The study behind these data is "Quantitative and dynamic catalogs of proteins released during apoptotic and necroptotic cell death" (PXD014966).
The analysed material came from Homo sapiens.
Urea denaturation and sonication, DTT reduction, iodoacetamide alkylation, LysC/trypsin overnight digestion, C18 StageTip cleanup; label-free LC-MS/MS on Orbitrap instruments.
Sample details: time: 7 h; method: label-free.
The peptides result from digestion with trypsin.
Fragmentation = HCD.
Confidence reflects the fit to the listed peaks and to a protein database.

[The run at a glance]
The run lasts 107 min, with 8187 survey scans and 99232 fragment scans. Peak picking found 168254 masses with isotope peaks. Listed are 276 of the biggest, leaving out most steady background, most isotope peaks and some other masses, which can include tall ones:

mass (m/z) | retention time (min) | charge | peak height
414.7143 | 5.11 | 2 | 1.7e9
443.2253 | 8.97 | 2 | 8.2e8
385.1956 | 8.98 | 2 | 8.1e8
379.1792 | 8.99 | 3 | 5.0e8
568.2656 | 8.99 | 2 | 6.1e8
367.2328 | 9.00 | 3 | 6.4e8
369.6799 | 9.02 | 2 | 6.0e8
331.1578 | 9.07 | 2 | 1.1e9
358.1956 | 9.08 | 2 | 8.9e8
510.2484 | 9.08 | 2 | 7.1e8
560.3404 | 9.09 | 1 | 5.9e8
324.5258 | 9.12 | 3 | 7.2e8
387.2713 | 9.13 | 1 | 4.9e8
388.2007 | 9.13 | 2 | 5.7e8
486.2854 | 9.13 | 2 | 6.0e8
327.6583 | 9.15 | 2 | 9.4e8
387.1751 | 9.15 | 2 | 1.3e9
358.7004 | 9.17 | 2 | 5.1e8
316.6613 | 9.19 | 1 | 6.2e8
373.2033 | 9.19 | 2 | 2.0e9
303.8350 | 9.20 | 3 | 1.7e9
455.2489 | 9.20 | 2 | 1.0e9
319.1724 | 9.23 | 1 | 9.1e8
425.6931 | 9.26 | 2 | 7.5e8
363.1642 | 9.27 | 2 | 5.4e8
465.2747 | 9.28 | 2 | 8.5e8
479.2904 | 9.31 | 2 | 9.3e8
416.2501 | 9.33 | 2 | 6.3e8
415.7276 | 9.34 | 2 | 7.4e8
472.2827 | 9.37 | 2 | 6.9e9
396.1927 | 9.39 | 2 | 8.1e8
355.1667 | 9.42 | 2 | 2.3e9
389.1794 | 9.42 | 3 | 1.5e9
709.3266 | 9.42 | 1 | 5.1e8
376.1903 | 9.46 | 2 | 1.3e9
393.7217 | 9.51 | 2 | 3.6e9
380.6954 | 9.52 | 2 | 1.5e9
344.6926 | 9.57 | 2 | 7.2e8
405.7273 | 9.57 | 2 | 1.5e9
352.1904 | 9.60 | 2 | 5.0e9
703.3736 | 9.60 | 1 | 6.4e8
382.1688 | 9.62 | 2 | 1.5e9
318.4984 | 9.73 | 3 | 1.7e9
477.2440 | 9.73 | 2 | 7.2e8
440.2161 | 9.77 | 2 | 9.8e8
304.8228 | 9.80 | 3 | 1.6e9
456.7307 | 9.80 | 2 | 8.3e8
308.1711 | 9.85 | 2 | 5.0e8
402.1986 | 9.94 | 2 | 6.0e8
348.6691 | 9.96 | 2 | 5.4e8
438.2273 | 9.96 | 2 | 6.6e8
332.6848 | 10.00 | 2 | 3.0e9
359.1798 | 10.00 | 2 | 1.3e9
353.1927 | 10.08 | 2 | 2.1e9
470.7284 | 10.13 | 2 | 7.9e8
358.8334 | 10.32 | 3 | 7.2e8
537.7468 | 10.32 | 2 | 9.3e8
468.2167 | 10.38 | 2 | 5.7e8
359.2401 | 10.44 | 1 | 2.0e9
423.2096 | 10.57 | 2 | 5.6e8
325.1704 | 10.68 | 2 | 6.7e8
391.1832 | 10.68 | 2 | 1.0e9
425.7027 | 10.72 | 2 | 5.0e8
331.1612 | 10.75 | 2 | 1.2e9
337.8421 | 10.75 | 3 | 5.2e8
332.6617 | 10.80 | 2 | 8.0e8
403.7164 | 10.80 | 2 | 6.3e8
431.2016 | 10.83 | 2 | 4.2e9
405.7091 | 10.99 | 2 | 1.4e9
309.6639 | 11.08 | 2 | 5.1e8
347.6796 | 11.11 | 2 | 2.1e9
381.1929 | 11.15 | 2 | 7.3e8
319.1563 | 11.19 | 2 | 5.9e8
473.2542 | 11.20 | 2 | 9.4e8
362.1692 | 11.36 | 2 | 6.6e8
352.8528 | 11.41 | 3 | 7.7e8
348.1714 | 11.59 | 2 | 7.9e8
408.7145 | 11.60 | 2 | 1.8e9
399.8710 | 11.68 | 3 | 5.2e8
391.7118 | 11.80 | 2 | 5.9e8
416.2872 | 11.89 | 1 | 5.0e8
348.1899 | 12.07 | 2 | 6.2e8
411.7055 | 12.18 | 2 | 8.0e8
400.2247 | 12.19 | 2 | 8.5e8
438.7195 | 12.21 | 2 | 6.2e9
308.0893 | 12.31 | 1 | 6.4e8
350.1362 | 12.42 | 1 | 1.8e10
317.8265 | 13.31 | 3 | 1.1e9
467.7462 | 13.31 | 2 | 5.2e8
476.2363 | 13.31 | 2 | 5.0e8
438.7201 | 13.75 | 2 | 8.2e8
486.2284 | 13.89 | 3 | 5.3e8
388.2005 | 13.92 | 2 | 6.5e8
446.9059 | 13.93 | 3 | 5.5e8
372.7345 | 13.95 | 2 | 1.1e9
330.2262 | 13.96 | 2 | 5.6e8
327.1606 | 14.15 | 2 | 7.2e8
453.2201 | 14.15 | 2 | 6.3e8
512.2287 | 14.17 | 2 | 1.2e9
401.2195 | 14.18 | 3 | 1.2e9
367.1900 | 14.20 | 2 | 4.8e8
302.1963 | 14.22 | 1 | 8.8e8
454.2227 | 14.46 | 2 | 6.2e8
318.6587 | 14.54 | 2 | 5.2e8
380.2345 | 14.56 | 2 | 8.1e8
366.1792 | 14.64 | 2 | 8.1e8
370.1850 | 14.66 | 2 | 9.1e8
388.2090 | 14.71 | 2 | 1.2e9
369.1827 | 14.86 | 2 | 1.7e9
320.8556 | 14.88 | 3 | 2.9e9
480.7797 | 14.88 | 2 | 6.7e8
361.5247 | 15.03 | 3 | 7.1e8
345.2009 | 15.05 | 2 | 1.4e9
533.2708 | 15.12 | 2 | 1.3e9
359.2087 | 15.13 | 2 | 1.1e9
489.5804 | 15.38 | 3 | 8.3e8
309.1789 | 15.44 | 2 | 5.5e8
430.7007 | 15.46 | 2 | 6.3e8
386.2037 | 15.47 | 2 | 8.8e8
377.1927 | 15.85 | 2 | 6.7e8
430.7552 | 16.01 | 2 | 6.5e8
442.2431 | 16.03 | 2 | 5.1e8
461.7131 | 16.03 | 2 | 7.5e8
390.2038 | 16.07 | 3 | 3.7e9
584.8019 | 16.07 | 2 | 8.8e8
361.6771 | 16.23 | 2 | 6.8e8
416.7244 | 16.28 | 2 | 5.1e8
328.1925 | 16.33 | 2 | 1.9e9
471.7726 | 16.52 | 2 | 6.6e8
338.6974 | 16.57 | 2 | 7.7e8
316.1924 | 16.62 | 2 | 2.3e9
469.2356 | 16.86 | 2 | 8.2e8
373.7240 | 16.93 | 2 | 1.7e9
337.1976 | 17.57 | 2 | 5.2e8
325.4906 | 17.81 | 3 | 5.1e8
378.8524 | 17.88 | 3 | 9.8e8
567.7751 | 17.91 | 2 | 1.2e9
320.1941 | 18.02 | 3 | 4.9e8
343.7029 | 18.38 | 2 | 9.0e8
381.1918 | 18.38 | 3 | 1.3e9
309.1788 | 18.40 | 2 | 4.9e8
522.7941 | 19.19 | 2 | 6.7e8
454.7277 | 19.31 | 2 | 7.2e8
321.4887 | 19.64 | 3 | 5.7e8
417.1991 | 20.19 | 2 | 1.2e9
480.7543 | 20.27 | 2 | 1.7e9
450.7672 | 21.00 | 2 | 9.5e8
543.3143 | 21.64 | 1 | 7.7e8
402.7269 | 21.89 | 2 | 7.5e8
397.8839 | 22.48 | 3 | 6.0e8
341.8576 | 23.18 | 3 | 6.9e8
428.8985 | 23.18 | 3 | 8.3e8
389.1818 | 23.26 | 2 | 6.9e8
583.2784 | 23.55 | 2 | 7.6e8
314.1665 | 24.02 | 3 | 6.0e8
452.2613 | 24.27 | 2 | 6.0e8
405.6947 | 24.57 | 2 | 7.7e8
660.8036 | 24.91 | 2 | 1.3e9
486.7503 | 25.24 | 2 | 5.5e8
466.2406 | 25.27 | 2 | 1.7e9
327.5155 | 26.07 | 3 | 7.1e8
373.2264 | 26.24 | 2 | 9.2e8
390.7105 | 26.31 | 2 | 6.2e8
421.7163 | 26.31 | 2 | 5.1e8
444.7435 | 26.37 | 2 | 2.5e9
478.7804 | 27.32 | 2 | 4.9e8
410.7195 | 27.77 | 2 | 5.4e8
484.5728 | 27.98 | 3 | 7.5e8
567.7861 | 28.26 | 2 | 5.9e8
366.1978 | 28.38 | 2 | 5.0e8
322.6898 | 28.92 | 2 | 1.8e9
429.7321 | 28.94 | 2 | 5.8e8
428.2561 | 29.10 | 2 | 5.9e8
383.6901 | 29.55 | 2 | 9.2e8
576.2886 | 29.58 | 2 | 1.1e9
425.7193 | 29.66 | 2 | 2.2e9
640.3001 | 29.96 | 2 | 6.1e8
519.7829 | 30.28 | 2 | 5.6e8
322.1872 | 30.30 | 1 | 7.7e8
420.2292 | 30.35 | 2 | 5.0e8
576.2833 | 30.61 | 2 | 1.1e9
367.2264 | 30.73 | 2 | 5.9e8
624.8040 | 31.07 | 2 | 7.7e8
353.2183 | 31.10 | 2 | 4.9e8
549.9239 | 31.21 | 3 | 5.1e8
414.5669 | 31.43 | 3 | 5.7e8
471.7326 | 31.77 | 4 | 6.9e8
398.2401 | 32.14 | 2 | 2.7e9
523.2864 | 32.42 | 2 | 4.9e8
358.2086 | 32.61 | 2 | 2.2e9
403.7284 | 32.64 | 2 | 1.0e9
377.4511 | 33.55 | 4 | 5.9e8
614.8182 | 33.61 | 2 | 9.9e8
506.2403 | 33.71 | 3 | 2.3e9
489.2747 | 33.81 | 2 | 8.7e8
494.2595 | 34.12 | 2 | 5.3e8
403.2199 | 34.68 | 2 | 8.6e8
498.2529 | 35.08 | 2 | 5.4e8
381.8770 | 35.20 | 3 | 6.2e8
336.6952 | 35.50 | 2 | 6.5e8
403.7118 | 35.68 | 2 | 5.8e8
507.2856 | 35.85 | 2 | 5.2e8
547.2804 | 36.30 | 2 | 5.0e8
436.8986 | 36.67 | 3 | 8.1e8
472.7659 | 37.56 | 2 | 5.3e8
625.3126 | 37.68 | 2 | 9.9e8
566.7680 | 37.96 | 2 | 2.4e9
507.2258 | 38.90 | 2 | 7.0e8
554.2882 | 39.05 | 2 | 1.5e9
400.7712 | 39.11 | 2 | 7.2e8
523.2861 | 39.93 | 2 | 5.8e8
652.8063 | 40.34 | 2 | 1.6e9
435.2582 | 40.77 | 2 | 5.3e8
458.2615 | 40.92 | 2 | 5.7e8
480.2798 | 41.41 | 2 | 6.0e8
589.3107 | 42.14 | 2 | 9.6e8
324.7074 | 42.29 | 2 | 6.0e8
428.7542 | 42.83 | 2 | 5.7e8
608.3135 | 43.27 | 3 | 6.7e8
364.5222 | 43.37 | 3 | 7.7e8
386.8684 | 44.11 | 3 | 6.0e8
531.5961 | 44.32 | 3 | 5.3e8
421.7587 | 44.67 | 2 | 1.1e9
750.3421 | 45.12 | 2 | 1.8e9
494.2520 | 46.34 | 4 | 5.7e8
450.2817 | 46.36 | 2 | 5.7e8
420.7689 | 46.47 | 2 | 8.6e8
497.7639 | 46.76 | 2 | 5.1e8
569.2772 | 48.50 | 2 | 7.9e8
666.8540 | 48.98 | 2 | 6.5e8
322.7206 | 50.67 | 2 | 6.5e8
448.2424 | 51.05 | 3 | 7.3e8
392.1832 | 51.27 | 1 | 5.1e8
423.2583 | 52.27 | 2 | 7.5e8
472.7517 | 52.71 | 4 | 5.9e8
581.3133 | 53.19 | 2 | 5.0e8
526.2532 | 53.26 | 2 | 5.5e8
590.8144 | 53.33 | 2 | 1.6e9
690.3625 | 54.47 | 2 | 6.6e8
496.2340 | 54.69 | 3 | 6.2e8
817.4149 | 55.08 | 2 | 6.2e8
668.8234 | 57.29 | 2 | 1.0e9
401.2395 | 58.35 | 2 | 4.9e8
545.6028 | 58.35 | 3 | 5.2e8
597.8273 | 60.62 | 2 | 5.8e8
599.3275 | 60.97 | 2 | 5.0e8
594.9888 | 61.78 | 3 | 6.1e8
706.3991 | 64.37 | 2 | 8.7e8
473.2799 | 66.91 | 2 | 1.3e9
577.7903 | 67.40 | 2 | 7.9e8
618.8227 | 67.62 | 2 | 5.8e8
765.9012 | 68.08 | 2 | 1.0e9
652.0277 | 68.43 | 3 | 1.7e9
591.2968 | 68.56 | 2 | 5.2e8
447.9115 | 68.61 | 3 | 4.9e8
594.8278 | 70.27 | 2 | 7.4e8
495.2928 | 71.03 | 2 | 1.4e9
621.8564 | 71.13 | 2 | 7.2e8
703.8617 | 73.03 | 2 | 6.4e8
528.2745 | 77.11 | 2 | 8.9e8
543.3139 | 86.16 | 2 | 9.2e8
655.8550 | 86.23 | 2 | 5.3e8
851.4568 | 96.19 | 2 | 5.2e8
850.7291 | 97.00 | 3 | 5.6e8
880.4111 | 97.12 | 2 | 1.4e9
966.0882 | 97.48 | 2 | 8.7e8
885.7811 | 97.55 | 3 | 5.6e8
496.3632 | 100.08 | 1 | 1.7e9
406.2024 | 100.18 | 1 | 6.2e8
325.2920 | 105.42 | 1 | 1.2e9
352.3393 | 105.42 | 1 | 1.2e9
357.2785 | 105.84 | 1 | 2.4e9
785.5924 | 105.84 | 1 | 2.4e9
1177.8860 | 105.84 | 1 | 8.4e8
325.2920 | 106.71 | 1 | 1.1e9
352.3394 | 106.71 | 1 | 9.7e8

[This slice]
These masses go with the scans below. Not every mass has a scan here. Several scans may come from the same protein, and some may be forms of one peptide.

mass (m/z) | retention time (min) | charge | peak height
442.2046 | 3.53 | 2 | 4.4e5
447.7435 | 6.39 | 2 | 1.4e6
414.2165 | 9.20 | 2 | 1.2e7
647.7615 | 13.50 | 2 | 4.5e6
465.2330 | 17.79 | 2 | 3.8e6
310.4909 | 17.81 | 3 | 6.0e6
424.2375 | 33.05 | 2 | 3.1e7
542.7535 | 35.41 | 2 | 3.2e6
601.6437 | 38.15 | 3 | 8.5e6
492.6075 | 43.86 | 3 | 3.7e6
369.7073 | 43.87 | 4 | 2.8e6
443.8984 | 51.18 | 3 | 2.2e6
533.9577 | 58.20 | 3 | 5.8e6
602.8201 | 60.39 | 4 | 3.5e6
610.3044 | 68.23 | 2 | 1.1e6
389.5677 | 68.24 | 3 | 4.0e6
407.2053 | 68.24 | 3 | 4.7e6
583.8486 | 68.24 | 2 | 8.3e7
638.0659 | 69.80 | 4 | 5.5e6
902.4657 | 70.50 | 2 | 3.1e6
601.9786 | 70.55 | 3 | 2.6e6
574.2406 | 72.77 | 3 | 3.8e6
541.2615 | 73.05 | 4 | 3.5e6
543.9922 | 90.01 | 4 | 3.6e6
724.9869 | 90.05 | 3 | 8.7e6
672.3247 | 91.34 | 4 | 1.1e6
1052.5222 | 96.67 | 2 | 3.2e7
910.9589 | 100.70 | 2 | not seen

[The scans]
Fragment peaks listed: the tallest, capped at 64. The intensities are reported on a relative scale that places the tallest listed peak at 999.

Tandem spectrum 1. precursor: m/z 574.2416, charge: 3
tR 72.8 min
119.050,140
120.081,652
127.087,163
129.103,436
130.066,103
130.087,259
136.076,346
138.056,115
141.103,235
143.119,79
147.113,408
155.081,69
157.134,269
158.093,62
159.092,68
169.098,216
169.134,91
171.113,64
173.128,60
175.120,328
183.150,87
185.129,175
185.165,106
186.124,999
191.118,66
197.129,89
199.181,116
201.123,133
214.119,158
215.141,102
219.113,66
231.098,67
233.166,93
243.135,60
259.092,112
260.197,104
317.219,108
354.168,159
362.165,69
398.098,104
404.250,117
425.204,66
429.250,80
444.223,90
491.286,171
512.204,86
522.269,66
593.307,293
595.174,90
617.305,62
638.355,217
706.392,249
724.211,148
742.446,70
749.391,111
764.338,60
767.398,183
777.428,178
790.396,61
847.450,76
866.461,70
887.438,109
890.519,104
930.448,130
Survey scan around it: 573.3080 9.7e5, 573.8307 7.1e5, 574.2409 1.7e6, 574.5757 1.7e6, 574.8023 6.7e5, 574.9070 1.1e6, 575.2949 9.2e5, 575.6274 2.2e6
Peak annotations:
147.113 → y1
260.197 → y2
317.219 → y3
404.250 → y4
491.286 → y5
638.355 → y6
767.398 → y7
866.461 → y8
214.119 → b2
595.174 → b5
724.211 → b6
129.103 → y1-H2O
130.087 → y1-NH3
749.391 → y7-H2O
186.124 → a2
120.081 → F immonium
Match: NVQAEEMVEFSSGLK with an iron(III) ion in place of three protons (+52.911 Da) (unlocalised)
ID confidence: probable, 90%
Runners-up: none

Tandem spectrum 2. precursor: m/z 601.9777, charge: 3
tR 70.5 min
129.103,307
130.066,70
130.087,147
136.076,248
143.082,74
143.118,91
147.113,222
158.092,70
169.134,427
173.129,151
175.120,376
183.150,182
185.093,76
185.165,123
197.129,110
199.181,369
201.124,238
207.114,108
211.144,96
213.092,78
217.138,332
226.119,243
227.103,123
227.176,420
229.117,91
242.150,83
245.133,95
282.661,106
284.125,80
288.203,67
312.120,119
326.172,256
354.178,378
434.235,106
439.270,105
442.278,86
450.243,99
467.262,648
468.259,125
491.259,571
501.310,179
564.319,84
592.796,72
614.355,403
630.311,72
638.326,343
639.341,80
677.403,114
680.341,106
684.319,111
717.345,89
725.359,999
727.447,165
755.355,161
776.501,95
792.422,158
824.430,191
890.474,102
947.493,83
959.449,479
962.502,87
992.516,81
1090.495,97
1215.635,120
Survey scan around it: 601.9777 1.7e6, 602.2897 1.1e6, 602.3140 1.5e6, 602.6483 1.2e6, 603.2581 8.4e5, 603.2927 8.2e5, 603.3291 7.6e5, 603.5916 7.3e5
Peak annotations:
175.120 → y1
434.235 → y4
491.259 → y5
638.326 → y6
725.359 → y7
824.430 → y8
226.119 → b2
354.178 → b3
467.262 → b4
564.319 → b5
677.403 → b6
792.422 → b7
158.092 → y1-NH3
962.502 → b9-H2O
439.270 → a4
326.172 → int(PID)
Match: PQQIPIDSTVSFGASTR
ID confidence: secure, 99%
Runners-up: none

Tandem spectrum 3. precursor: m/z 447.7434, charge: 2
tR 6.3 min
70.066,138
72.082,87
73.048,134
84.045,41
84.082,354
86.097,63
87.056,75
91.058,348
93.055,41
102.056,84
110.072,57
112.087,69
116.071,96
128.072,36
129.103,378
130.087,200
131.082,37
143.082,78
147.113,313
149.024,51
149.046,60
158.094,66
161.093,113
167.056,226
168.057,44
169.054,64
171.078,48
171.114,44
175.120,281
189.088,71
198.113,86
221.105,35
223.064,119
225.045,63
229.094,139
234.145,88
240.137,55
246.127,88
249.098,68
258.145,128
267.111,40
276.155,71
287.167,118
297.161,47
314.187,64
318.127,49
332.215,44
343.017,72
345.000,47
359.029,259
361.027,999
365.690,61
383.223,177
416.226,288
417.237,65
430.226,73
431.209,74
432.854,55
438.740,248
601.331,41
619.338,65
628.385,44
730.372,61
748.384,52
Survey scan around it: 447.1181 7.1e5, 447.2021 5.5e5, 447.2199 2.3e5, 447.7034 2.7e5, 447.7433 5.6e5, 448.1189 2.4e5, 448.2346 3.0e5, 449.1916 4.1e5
Peak annotations:
147.113 → y1
276.155 → y2
628.385 → y5
383.223 → y6++
267.111 → b2
619.338 → b5
748.384 → b6
129.103 → y1-H2O
130.087 → y1-NH3
258.145 → y2-H2O
249.098 → b2-H2O
601.331 → b5-H2O
730.372 → b6-H2O
365.690 → b6-H2O++
102.056 → a1
438.740 → precursor-H2O++
70.066 → P immonium
72.082 → V immonium
84.045 → E-H2O immonium
84.082 → K-NH3 immonium
110.072 → H immonium
112.087 → R-NH3 immonium
Match: EHRPVEK
ID confidence: probable, 95%
Runners-up: none

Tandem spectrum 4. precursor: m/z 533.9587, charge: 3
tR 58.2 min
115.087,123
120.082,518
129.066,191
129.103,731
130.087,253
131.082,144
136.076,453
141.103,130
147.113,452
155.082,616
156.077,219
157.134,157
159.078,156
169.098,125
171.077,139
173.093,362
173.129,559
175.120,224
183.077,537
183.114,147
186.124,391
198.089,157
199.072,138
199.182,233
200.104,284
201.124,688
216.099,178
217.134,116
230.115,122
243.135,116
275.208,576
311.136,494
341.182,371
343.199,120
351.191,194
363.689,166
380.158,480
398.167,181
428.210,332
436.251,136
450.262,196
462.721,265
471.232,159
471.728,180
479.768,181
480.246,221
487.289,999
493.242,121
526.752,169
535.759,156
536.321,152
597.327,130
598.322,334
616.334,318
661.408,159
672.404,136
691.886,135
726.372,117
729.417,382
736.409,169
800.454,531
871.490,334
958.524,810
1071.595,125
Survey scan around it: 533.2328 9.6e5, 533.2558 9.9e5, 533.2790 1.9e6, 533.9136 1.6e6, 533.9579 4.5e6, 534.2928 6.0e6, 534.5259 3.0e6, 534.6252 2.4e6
Peak annotations:
147.113 → y1
275.208 → y2
487.289 → y4
616.334 → y5
729.417 → y6
800.454 → y7
871.490 → y8
436.251 → y8++
958.524 → y9
479.768 → y9++
129.103 → y1-H2O
130.087 → y1-NH3
598.322 → y5-H2O
691.886 → y13-NH3++
183.077 → b2-H2O
311.136 → b3-H2O
398.167 → b4-H2O
173.093 → a2
230.115 → int(SAA)
341.182 → int(PDK)
343.199 → int(ISAA)
Match: EAQSLISAAIEPDKK
ID confidence: secure, 99%
Runners-up: none

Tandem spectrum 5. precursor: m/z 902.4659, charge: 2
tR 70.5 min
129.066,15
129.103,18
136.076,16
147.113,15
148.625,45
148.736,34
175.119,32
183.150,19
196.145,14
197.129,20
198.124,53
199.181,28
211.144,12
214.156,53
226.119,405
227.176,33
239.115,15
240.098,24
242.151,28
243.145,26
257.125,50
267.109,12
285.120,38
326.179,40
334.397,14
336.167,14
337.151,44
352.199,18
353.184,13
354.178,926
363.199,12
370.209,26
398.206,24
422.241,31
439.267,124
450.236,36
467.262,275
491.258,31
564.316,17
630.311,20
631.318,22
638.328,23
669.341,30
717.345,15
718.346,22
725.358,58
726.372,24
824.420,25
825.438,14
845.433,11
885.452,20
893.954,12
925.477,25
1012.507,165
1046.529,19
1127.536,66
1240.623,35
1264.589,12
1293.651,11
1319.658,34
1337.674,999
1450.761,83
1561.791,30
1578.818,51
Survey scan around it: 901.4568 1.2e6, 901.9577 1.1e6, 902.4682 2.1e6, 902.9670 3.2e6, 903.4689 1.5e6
Same neutral mass as scan 2, in a different charge state and at about the same time. The peaks in common include that scan's b3, b4, b5, y1, y5, y6, y7 and y8.
Peak annotations:
175.119 → y1
363.199 → y3
491.258 → y5
638.328 → y6
725.358 → y7
824.420 → y8
925.477 → y9
1012.507 → y10
1127.536 → y11
1240.623 → y12
1337.674 → y13
669.341 → y13++
1450.761 → y14
1578.818 → y15
226.119 → b2
354.178 → b3
467.262 → b4
564.316 → b5
1319.658 → y13-H2O
1561.791 → y15-NH3
845.433 → y16-NH3++
336.167 → b3-H2O
337.151 → b3-NH3
450.236 → b4-NH3
198.124 → a2
439.267 → a4
893.954 → precursor-NH3++
129.066 → int(GA)
183.150 → int(IP-CO)
211.144 → int(IP)
214.156 → int(QI-CO)
242.151 → int(QI)
257.125 → int(QQ)
370.209 → int(QQI)
Match: PQQIPIDSTVSFGASTR
ID confidence: secure, 99%
Runners-up: none

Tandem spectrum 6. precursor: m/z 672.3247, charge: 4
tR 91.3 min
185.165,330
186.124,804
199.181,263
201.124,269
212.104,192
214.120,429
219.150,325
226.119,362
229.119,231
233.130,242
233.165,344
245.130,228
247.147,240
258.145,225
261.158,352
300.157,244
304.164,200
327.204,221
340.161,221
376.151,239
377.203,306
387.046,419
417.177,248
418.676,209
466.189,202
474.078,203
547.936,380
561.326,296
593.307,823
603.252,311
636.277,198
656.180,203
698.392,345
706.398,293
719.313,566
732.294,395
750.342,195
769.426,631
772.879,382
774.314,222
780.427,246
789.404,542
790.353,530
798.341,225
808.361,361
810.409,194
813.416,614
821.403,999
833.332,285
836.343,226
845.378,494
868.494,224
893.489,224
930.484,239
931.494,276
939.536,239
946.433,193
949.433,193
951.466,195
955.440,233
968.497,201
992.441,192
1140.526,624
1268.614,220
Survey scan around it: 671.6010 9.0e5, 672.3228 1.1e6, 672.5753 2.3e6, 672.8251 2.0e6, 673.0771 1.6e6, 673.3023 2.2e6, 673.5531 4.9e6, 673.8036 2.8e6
Peak annotations:
377.203 → y3
561.326 → y5
698.392 → y6
769.426 → y7
868.494 → y8
939.536 → y9
772.879 → y16++
821.403 → y17++
547.936 → y17+++
214.120 → b2
327.204 → b3
833.332 → b7
946.433 → b8
258.145 → y2-H2O
789.404 → y17-CH4SO++
186.124 → a2
212.104 → int(PGG)
340.161 → int(PGGGA)
Match: NVLLDPQLVPGGGASEM[+15.9949]AVAHALTEK and an iron(III) ion in place of three protons (+52.911 Da), position not fixed by the fragments
ID confidence: uncertain, 40%
Runners-up: none

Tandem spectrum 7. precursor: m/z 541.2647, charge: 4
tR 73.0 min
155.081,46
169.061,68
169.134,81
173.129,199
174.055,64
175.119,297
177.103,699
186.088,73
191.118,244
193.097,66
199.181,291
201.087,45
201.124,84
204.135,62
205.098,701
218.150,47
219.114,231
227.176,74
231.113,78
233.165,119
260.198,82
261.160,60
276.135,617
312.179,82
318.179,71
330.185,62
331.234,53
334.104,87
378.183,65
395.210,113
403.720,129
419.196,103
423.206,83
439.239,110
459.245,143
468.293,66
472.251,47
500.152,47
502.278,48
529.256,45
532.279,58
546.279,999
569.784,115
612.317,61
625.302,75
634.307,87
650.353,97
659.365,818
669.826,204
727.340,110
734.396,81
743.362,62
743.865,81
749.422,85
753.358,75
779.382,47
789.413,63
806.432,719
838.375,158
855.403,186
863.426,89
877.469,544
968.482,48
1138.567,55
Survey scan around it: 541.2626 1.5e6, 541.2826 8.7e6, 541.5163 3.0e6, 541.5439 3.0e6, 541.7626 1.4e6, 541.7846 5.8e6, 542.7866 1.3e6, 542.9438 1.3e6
Peak annotations:
260.198 → y2
331.234 → y3
468.293 → y4
734.396 → y6
1138.567 → y9
569.784 → y9++
634.307 → y10++
423.206 → y10+++
669.826 → y11++
743.362 → y12++
186.088 → b2
625.302 → y10-H2O++
169.061 → b2-NH3
743.865 → y12++ iso1
Match: GQSLGYAFAEFQEHEHALK
ID confidence: probable, 90%
Runners-up: none
Further peaks fit a co-eluting peptide: GFAFISFHR (2+, m/z 541.28): y1 175.119, b2 205.098, b3 276.135, y2 312.179, y3 459.245, y4 546.279, y5 659.365, y6 806.432, y7 877.469

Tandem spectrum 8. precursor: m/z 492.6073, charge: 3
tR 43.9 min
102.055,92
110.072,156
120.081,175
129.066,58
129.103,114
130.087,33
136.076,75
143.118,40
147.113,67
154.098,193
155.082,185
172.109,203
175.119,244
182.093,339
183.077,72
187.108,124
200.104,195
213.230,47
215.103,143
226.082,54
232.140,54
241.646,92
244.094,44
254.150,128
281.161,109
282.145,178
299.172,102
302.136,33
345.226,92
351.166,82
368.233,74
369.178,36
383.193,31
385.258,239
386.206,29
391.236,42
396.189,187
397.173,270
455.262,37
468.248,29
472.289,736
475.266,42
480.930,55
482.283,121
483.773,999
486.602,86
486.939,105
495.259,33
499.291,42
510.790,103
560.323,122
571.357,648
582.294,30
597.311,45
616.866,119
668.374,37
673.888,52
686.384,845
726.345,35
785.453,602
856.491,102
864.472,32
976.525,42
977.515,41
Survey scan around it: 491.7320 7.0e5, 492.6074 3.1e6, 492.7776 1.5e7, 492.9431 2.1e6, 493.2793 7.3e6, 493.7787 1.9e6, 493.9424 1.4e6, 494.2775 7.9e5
Peak annotations:
175.119 → y1
232.140 → y2
345.226 → y3
482.283 → y4
241.646 → y4++
597.311 → y5
864.472 → y8
510.790 → y9++
560.323 → y10++
616.866 → y11++
673.888 → y12++
244.094 → b2
226.082 → b2-H2O
976.525 → b9-H2O
977.515 → b9-NH3
102.055 → a1
486.602 → precursor-H2O+++
110.072 → H immonium
486.939 → precursor-H2O+++ iso1
Match: ENLVRPGIDHLGR
ID confidence: secure, 99%
Runners-up: none

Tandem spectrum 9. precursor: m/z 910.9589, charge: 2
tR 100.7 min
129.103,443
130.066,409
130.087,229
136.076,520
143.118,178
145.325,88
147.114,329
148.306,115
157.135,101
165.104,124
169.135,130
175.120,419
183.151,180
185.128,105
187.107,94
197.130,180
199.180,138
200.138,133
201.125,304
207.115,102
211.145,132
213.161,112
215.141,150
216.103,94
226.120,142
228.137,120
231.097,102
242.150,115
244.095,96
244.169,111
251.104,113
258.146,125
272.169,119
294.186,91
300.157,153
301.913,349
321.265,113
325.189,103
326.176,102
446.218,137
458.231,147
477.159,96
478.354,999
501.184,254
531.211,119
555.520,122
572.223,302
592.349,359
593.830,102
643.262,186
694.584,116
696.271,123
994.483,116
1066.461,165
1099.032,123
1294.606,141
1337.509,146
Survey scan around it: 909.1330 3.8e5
Peak annotations: -
Match: none found

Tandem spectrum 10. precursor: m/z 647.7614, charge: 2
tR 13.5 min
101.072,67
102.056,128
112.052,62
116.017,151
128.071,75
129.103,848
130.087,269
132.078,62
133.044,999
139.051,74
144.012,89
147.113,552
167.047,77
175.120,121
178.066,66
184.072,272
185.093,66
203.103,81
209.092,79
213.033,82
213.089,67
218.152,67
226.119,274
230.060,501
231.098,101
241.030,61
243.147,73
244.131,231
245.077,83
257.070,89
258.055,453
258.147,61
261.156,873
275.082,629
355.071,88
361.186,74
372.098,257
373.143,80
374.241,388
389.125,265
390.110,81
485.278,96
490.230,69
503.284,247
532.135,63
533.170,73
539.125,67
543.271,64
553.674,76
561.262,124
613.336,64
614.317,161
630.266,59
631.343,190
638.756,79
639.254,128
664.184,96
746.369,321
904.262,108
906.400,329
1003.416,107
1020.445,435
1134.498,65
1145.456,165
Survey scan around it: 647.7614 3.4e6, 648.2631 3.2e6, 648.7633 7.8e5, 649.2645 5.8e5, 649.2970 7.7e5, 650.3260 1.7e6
Peak annotations:
147.113 → y1
261.156 → y2
374.241 → y3
503.284 → y4
631.343 → y5
746.369 → y6
906.400 → y7
1020.445 → y8
1134.498 → y9
275.082 → b2
389.125 → b3
664.184 → b5
129.103 → y1-H2O
130.087 → y1-NH3
243.147 → y2-H2O
244.131 → y2-NH3
485.278 → y4-H2O
613.336 → y5-H2O
614.317 → y5-NH3
1003.416 → y8-NH3
257.070 → b2-H2O
258.055 → b2-NH3
372.098 → b3-NH3
532.135 → b4-NH3
904.262 → b7-NH3
133.044 → a1
638.756 → precursor-H2O++
639.254 → precursor-NH3++
390.110 → int(NC[+57.0215]D)
533.170 → int(C[+57.0215]DQE)
101.072 → Q immonium
102.056 → E immonium
Match: C[+57.0215]NNC[+57.0215]DQELNK
ID confidence: secure, 99%
Runners-up: none

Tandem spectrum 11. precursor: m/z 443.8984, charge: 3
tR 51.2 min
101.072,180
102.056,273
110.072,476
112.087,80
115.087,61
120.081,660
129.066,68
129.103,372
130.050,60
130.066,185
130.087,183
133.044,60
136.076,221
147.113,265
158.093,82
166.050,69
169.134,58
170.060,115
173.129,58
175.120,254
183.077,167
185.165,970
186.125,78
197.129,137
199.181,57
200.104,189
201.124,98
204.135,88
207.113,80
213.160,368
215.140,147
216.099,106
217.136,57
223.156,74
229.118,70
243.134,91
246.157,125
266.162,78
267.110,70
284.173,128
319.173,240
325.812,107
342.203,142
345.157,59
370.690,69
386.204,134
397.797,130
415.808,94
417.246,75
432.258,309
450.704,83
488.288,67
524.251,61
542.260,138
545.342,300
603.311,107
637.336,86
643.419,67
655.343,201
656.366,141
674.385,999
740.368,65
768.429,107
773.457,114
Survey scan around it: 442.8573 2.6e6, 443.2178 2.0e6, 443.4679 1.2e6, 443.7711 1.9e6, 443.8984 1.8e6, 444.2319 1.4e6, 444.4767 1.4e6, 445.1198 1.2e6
Peak annotations:
147.113 → y1
284.173 → y2
207.113 → y3++
542.260 → y4
655.343 → y5
768.429 → y6
200.104 → b2
129.103 → y1-H2O
130.087 → y1-NH3
266.162 → y2-H2O
524.251 → y4-H2O
637.336 → y5-H2O
183.077 → b2-NH3
101.072 → Q immonium
102.056 → E immonium
110.072 → H immonium
120.081 → F immonium
Match: AQFSQILEEHK
ID confidence: secure, 99%
Runners-up: none
Further peaks fit a co-eluting peptide: KQELEEIC[+57.0215]HDLEAR (4+, m/z 443.22): y1 175.120, y2 246.157, b3 386.204, y4 488.288, y5 603.311, y6 740.368

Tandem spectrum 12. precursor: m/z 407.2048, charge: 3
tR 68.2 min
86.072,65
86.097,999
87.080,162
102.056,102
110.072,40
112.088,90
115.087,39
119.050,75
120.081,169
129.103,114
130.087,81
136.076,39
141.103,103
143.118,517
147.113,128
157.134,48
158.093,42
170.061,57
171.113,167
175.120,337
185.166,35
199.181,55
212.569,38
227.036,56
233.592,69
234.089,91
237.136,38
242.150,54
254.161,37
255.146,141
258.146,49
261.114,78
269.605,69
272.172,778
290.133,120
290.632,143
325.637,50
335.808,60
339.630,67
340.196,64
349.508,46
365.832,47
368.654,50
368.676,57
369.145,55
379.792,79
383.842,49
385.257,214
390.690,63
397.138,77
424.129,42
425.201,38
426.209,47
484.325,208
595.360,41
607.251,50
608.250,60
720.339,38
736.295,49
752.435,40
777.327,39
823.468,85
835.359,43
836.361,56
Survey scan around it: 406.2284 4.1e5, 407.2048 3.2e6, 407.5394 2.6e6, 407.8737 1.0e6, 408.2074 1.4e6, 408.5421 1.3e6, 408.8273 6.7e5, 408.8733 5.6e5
Peak annotations:
175.120 → y1
272.172 → y2
385.257 → y3
484.325 → y4
171.113 → b2
242.150 → b3
835.359 → b8
158.093 → y1-NH3
254.161 → y2-H2O
255.146 → y2-NH3
143.118 → a2
86.097 → L/I immonium
112.088 → R-NH3 immonium
Match: AVAQALEVIPR plus an iron(III) ion in place of three protons (+52.911 Da), site not determined
ID confidence: probable, 90%
Runners-up: none

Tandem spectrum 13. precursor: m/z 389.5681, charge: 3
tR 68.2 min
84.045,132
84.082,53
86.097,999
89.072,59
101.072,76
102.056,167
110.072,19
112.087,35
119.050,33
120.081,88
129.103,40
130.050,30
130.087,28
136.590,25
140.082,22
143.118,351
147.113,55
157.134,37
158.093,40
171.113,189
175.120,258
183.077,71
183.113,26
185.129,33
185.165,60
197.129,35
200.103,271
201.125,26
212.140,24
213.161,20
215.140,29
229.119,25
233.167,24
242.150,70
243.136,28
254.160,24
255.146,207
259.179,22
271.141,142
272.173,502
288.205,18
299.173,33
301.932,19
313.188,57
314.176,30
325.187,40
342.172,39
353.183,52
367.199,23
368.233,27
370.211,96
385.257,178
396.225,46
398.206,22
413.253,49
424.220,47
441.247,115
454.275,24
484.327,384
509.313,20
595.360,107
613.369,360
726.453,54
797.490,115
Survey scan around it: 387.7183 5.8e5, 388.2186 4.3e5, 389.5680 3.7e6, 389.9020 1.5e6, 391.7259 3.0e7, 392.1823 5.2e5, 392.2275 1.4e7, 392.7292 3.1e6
Compared with scan 12, the neutral mass is about 52.91 Da lighter. Shared peaks include that scan's b2, b3, y1, y2, y3 and y4.
Peak annotations:
175.120 → y1
272.173 → y2
136.590 → y2++
385.257 → y3
484.327 → y4
613.369 → y5
726.453 → y6
797.490 → y7
171.113 → b2
242.150 → b3
370.211 → b4
441.247 → b5
158.093 → y1-NH3
254.160 → y2-H2O
255.146 → y2-NH3
368.233 → y3-NH3
595.360 → y5-H2O
454.275 → y8-H2O++
353.183 → b4-NH3
424.220 → b5-NH3
143.118 → a2
413.253 → a5
157.134 → int(AL-CO)
185.129 → int(AL)
185.165 → int(VI-CO)
200.103 → int(AQ)
201.125 → int(EV-CO)
213.161 → int(VI)
215.140 → int(LE-CO)
229.119 → int(EV)
243.136 → int(LE)
271.141 → int(AQA)
299.173 → int(VAQ)
313.188 → int(QAL)
84.045 → E-H2O immonium
86.097 → L/I immonium
101.072 → Q immonium
102.056 → E immonium
112.087 → R-NH3 immonium
Match: AVAQALEVIPR
ID confidence: secure, 99%
Runners-up: none

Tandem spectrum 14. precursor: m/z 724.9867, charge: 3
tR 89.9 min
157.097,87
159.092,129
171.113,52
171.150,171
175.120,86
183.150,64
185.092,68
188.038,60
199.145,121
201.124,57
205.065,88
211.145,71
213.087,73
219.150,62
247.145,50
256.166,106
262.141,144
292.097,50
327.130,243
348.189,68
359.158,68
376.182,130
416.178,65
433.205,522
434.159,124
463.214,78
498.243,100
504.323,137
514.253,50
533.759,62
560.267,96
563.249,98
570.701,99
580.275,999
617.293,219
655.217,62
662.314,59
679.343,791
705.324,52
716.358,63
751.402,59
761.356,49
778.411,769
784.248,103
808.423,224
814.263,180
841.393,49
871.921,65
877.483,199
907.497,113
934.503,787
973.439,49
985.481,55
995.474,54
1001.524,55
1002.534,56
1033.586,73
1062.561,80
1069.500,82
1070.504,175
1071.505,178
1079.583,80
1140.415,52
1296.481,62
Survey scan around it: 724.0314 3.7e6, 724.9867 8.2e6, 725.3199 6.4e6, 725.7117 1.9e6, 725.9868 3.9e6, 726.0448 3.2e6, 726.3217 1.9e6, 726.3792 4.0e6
Peak annotations:
262.141 → y2
376.182 → y3
433.205 → y4
580.275 → y5
679.343 → y6
778.411 → y7
877.483 → y8
934.503 → y9
205.065 → b2
292.097 → b3
814.263 → b7
1296.481 → b12
359.158 → y3-NH3
416.178 → y4-NH3
563.249 → y5-NH3
662.314 → y6-NH3
157.097 → int(VG)
171.150 → int(VV-CO)
185.092 → int(PD-CO)
199.145 → int(VV)
201.124 → int(SL)
213.087 → int(PD)
219.150 → int(VF-CO)
247.145 → int(VF)
256.166 → int(VGV)
327.130 → int(PDN)
Match: GM[+15.9949]SLNLEPDNVGVVVFGNDK with an iron(III) ion in place of three protons (+52.911 Da); the site is not settled
ID confidence: probable, 90%
Runners-up: none

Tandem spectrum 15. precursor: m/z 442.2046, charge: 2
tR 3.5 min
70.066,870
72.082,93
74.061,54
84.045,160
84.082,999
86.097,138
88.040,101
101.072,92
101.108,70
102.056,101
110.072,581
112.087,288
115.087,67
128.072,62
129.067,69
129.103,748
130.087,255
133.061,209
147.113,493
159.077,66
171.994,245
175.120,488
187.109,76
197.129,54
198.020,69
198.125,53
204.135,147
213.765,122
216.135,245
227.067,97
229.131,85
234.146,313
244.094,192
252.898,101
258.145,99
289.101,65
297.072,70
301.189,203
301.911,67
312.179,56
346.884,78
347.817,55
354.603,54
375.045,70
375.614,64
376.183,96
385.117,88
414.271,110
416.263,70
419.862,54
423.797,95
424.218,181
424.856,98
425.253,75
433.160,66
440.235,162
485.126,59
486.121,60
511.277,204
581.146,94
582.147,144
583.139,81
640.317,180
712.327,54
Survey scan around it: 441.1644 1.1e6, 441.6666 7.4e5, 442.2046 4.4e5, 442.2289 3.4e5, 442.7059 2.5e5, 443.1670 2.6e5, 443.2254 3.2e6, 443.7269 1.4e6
Peak annotations:
175.120 → y1
312.179 → y2
440.235 → y4
511.277 → y5
640.317 → y6
244.094 → b2
376.183 → y7-NH3++
227.067 → b2-NH3
88.040 → a1
84.045 → E-H2O immonium
101.072 → Q immonium
102.056 → E immonium
110.072 → H immonium
112.087 → R-NH3 immonium
Match: DQEAGAHR
ID confidence: probable, 95%
Runners-up: none

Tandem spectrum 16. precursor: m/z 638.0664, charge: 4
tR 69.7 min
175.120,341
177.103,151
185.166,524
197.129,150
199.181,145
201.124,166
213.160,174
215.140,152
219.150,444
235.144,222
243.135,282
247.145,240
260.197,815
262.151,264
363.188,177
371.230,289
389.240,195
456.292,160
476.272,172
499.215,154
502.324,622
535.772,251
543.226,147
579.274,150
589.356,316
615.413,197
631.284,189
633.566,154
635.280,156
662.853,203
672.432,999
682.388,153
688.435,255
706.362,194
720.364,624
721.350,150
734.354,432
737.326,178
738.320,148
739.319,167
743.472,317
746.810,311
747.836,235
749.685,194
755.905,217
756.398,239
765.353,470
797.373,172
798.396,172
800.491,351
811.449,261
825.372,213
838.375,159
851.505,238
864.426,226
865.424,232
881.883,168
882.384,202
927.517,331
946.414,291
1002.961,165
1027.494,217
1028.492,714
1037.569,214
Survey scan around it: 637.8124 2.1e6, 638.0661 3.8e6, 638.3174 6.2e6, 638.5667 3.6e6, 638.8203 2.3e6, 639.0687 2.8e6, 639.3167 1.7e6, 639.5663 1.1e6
Peak annotations:
260.197 → y2
389.240 → y3
502.324 → y4
615.413 → y5
672.432 → y6
743.472 → y7
800.491 → y8
213.160 → b2
456.292 → b4
682.388 → b6
662.853 → b11++
746.810 → b12++
371.230 → y3-H2O
185.166 → a2
633.566 → precursor-H2O++++
Match: IVSRPEELREDDVGTGAGLLEIK with an iron(III) ion in place of three protons (+52.911 Da); the site is not settled
ID confidence: probable, 90%
Runners-up: none

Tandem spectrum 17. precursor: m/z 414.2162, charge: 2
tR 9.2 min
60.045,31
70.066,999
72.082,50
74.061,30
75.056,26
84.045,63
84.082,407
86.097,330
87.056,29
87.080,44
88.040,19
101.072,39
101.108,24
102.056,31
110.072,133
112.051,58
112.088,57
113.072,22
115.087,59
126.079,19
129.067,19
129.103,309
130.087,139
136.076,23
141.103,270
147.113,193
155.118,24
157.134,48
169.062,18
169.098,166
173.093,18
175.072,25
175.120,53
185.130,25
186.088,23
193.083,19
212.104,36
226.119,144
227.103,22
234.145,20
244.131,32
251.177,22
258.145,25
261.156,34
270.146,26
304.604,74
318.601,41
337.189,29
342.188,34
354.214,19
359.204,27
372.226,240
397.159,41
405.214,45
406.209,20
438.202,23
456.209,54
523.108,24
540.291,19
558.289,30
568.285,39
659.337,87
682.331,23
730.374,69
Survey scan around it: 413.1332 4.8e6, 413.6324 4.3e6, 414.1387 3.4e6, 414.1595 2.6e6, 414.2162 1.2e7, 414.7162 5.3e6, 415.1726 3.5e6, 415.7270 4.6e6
Peak annotations:
147.113 → y1
372.226 → y3
558.289 → y5
659.337 → y6
730.374 → y7
169.098 → b2
270.146 → b3
456.209 → b5
129.103 → y1-H2O
130.087 → y1-NH3
258.145 → y2-NH3
354.214 → y3-H2O
438.202 → b5-H2O
141.103 → a2
405.214 → precursor-H2O++
173.093 → int(AT)
226.119 → int(PQ)
227.103 → int(EP)
70.066 → P immonium
74.061 → T immonium
84.045 → E-H2O immonium
84.082 → K-NH3 immonium
101.072 → Q immonium
101.108 → K immonium
102.056 → E immonium
Match: PATGEPQK
ID confidence: secure, 98%
Runners-up: none

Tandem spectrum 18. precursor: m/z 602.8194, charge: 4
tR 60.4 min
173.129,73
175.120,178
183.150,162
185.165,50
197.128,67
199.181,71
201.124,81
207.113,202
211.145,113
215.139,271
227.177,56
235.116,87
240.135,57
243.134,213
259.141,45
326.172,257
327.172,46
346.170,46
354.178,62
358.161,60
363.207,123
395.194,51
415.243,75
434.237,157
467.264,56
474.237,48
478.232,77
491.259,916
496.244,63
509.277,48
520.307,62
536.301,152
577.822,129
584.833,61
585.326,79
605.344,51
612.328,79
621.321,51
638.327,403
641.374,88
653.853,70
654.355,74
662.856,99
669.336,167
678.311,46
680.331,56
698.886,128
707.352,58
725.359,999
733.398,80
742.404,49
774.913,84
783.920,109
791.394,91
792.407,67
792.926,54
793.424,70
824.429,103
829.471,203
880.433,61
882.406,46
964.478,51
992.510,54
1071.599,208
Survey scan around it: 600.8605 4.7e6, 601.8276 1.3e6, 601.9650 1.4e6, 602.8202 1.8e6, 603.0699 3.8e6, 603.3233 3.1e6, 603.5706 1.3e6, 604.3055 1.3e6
Compared with scan 5, the neutral mass is about 604.33 Da heavier. The peaks in common include that scan's y1, y5, y6, y7, y8 and y13++. Moved by the same mass: scan 5's b4 to 1071.599 (b9 here).
Peak annotations:
175.120 → y1
434.237 → y4
491.259 → y5
638.327 → y6
725.359 → y7
824.429 → y8
669.336 → y13++
243.134 → b2
605.344 → b5
1071.599 → b9
536.301 → b9++
584.833 → b10++
641.374 → b11++
698.886 → b12++
742.404 → b13++
792.926 → b14++
259.141 → y2-NH3
346.170 → y3-NH3
474.237 → y5-NH3
707.352 → y7-H2O
354.178 → y7-H2O++
733.398 → b13-H2O++
783.920 → b14-H2O++
215.139 → a2
173.129 → int(TV-CO)
183.150 → int(IP-CO)
201.124 → int(TV)
211.145 → int(IP)
326.172 → int(PID)
467.264 → int(PQQI)
793.424 → b14++ iso1
Match: LEPHKPQQIPIDSTVSFGASTR
ID confidence: secure, 99%
Runners-up: none

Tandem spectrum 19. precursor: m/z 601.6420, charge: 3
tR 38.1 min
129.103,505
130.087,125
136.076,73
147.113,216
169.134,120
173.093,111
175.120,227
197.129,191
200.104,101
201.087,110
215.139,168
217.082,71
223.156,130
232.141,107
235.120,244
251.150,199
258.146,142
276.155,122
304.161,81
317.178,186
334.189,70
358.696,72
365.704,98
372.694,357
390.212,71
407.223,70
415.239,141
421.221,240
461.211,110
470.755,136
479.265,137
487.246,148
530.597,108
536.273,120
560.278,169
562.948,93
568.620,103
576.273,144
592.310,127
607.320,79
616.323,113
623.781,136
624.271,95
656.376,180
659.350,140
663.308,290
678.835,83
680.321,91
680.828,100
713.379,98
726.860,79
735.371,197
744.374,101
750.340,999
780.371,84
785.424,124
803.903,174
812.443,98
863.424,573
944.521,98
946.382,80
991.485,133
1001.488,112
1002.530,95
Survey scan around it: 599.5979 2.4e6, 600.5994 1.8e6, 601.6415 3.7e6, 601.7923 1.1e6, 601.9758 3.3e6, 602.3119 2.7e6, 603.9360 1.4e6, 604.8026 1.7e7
Peak annotations:
175.120 → y1
390.212 → y3
576.273 → y5
663.308 → y6
750.340 → y7
863.424 → y8
991.485 → y9
678.835 → y12++
735.371 → y13++
803.903 → y14++
536.273 → y14+++
568.620 → y15+++
197.129 → b2
334.189 → b3
812.443 → b7
470.755 → b8++
726.860 → y13-NH3++
169.134 → a2
479.265 → int(HLID)
713.379 → int(PHLIDH)
Match: VPHLIDHQISSGENTR
ID confidence: secure, 99%
Runners-up: none
Further peaks fit a co-eluting peptide: QEATLVVGGDGR (2+, m/z 601.31): y2 232.141, y5 461.211, y6 560.278, y7 659.350, y10 944.521

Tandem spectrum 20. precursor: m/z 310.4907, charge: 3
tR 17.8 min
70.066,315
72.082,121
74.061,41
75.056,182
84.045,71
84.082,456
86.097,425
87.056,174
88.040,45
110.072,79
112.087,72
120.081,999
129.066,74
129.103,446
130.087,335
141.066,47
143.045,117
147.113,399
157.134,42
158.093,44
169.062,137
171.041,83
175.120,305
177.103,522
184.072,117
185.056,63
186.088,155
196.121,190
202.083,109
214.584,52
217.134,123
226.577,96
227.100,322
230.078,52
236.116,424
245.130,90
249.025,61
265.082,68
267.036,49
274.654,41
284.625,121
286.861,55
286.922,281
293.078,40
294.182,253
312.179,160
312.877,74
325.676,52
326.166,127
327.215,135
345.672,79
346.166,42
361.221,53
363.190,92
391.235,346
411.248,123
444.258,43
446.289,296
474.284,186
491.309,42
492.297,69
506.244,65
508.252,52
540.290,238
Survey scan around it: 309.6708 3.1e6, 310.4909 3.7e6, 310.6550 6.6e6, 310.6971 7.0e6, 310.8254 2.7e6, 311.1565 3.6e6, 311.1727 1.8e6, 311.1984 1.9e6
Peak annotations:
175.120 → y1
312.179 → y2
411.248 → y3
540.290 → y4
363.190 → y6++
158.093 → y1-NH3
325.676 → y5-H2O++
326.166 → y5-NH3++
177.103 → a2
72.082 → V immonium
84.045 → E-H2O immonium
110.072 → H immonium
112.087 → R-NH3 immonium
120.081 → F immonium
Match: GFGQEVHR
ID confidence: secure, 99%
Runners-up: none

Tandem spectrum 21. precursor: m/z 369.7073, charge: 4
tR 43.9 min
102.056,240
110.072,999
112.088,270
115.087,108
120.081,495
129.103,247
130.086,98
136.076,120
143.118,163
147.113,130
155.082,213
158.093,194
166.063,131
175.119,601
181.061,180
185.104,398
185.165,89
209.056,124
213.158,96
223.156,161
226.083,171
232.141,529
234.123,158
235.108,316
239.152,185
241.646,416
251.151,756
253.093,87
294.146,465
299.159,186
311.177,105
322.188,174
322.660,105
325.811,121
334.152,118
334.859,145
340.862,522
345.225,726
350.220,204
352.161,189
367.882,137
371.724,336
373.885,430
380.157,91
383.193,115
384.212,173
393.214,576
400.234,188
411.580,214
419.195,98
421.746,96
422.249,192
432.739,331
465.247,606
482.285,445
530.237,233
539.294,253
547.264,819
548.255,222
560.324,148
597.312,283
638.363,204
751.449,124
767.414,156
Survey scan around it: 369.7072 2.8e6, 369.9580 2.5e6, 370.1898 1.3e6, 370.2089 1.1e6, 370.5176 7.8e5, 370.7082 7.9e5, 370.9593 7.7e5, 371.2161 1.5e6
The same neutral mass as scan 8, in a different charge state and at about the same time. Shared peaks include that scan's y1, y2, y3, y4, y4++, y5 and y10++.
Peak annotations:
175.119 → y1
232.141 → y2
345.225 → y3
482.285 → y4
241.646 → y4++
597.312 → y5
299.159 → y5++
767.414 → y7
384.212 → y7++
432.739 → y8++
340.862 → y9+++
560.324 → y10++
373.885 → y10+++
411.580 → y11+++
158.093 → y1-NH3
226.083 → b2-H2O
102.056 → a1
383.193 → int(PGID)
110.072 → H immonium
112.088 → R-NH3 immonium
Match: ENLVRPGIDHLGR
ID confidence: secure, 99%
Runners-up: none

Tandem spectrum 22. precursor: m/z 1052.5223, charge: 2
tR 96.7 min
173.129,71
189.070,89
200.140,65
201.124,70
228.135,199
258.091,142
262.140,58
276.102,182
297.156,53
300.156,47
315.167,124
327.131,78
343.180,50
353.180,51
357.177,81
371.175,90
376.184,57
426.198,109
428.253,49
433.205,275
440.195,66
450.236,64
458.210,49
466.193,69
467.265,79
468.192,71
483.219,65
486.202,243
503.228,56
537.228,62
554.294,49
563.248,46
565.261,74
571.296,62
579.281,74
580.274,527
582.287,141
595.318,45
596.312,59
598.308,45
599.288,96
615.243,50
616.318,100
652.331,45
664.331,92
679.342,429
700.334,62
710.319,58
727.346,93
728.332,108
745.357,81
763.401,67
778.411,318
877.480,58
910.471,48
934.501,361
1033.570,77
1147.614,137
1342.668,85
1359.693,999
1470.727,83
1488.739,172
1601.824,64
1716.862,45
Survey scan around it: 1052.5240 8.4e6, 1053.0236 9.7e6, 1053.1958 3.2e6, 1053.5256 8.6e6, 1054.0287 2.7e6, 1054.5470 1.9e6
Against scan 14, the neutral mass is about 68.91 Da lighter. Shared peaks include scan 14's y2, y3, y4, y5, y6, y7, y8 and y9. Moved by the same mass: scan 14's b7 to 745.357.
Peak annotations:
262.140 → y2
376.184 → y3
433.205 → y4
580.274 → y5
679.342 → y6
778.411 → y7
877.480 → y8
934.501 → y9
1033.570 → y10
1147.614 → y11
1359.693 → y13
1488.739 → y14
1601.824 → y15
189.070 → b2
276.102 → b3
503.228 → b5
616.318 → b6
745.357 → b7
563.248 → y5-NH3
1342.668 → y13-NH3
1470.727 → y14-H2O
258.091 → b3-H2O
371.175 → b4-H2O
486.202 → b5-NH3
598.308 → b6-H2O
599.288 → b6-NH3
727.346 → b7-H2O
728.332 → b7-NH3
173.129 → int(SL-CO)
200.140 → int(LN-CO)
201.124 → int(SL)
228.135 → int(LN)
297.156 → int(SLN-H2O)
315.167 → int(SLN)
327.131 → int(PDN)
357.177 → int(NLE)
426.198 → int(PDNV)
428.253 → int(SLNL)
483.219 → int(PDNVG)
582.287 → int(PDNVGV)
Match: GMSLNLEPDNVGVVVFGNDK
ID confidence: secure, 99%
Runners-up: none

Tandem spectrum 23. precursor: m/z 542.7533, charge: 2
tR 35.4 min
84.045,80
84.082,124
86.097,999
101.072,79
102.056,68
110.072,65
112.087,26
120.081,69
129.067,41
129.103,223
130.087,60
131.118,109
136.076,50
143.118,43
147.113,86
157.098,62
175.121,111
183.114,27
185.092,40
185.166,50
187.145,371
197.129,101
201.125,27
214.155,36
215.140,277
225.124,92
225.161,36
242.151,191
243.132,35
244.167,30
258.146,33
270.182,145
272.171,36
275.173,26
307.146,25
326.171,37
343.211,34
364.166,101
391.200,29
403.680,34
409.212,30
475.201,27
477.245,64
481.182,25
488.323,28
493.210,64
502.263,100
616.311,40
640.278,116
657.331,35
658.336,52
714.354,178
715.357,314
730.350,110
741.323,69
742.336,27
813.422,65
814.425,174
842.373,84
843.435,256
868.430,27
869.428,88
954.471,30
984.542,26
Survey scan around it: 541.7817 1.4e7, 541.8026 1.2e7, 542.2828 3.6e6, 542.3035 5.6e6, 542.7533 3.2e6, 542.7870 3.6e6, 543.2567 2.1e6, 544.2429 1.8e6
Peak annotations:
147.113 → y1
307.146 → y2
364.166 → y3
493.210 → y4
640.278 → y5
741.323 → y6
842.373 → y7
243.132 → b2
129.103 → y1-H2O
130.087 → y1-NH3
475.201 → y4-H2O
225.124 → b2-H2O
326.171 → b3-H2O
102.056 → a1
215.140 → a2
84.045 → E-H2O immonium
84.082 → K-NH3 immonium
86.097 → L/I immonium
120.081 → F immonium
Match: EITTFEGC[+57.0215]K
ID confidence: secure, 99%
Runners-up: none
Further peaks fit a co-eluting peptide: IQLNNPTER (2+, m/z 542.79): y1 175.121, b2 242.151, y4 502.263, y5 616.311, y6 730.350, y7 843.435

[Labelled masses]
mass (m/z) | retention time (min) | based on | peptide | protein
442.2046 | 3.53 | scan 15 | DQEAGAHR | ANKZF1
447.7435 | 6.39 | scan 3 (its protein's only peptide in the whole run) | EHRPVEK | MAD2L2 (rests on one peptide)
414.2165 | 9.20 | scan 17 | PATGEPQK | RBM28
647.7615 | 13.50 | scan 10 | C[+57.0215]NNC[+57.0215]DQELNK | NOL11
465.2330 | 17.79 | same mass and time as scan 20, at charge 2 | GFGQEVHR | SCAF8
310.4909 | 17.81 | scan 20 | GFGQEVHR | SCAF8
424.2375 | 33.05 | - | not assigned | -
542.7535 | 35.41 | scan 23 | EITTFEGC[+57.0215]K | RBM28
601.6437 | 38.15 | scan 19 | VPHLIDHQISSGENTR | SCAF8
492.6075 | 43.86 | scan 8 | ENLVRPGIDHLGR | SCAF8
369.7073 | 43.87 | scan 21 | ENLVRPGIDHLGR | SCAF8
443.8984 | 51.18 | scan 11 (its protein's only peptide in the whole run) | AQFSQILEEHK | SH3BP5L (rests on one peptide)
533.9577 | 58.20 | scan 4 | EAQSLISAAIEPDKK | SRSF11
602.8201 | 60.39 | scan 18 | LEPHKPQQIPIDSTVSFGASTR | PPP1R8
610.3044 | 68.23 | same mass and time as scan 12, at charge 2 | AVAQALEVIPR, carrying an iron(III) ion in place of three protons (+52.911 Da) at an undetermined site | CCT3
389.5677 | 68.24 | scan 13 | AVAQALEVIPR | CCT3
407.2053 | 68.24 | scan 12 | AVAQALEVIPR, carrying an iron(III) ion in place of three protons (+52.911 Da) at an undetermined site | CCT3
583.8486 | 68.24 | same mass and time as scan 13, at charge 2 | AVAQALEVIPR | CCT3
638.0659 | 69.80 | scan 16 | IVSRPEELREDDVGTGAGLLEIK and an iron(III) ion in place of three protons (+52.911 Da), position not fixed by the fragments | CCT3
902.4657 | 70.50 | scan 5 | PQQIPIDSTVSFGASTR | PPP1R8
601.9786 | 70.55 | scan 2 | PQQIPIDSTVSFGASTR | PPP1R8
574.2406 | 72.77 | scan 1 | NVQAEEMVEFSSGLK + an iron(III) ion in place of three protons (+52.911 Da) (site open) | ATP5F1A
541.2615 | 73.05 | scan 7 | GQSLGYAFAEFQEHEHALK | RBM28
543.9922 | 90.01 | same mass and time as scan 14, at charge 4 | GM[+15.9949]SLNLEPDNVGVVVFGNDK + an iron(III) ion in place of three protons (+52.911 Da) (site open) | ATP5F1A
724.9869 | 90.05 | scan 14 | GM[+15.9949]SLNLEPDNVGVVVFGNDK with an iron(III) ion in place of three protons (+52.911 Da) (unlocalised) | ATP5F1A
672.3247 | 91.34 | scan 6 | NVLLDPQLVPGGGASEM[+15.9949]AVAHALTEK and an iron(III) ion in place of three protons (+52.911 Da), position not fixed by the fragments (only a guess) | CCT3, if the peptide is right
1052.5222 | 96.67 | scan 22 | GMSLNLEPDNVGVVVFGNDK | ATP5F1A
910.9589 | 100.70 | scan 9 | not assigned | -

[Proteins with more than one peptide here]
- Scans 1, 14 and 22: 2 peptides of ATP synthase F(1) complex subunit alpha, mitochondrial (ATP5F1A, P25705). These scans cover residues 89-123 of its 553 residues.
- Scans 2, 5 and 18: 2 peptides of Nuclear inhibitor of protein phosphatase 1 (PPP1R8, Q12972). These scans cover residues 101-122 of its 351 residues.
- Scans 7, 17 and 23: 3 peptides of RNA-binding protein 28 (RBM28, Q9NW13). These scans cover residues 64-72, 537-555 and 603-610 of its 759 residues.
- Scans 8, 19, 20 and 21: 3 peptides of SR-related and CTD-associated factor 8 (SCAF8, Q9UPN6). These scans cover residues 770-785, 1069-1081 and 1140-1147 of its 1271 residues.
- Scans 12, 13 and 16: 2 peptides of T-complex protein 1 subunit gamma (CCT3, P49368). These scans cover residues 331-353 and 439-449 of its 545 residues. Scan 6 may belong here too.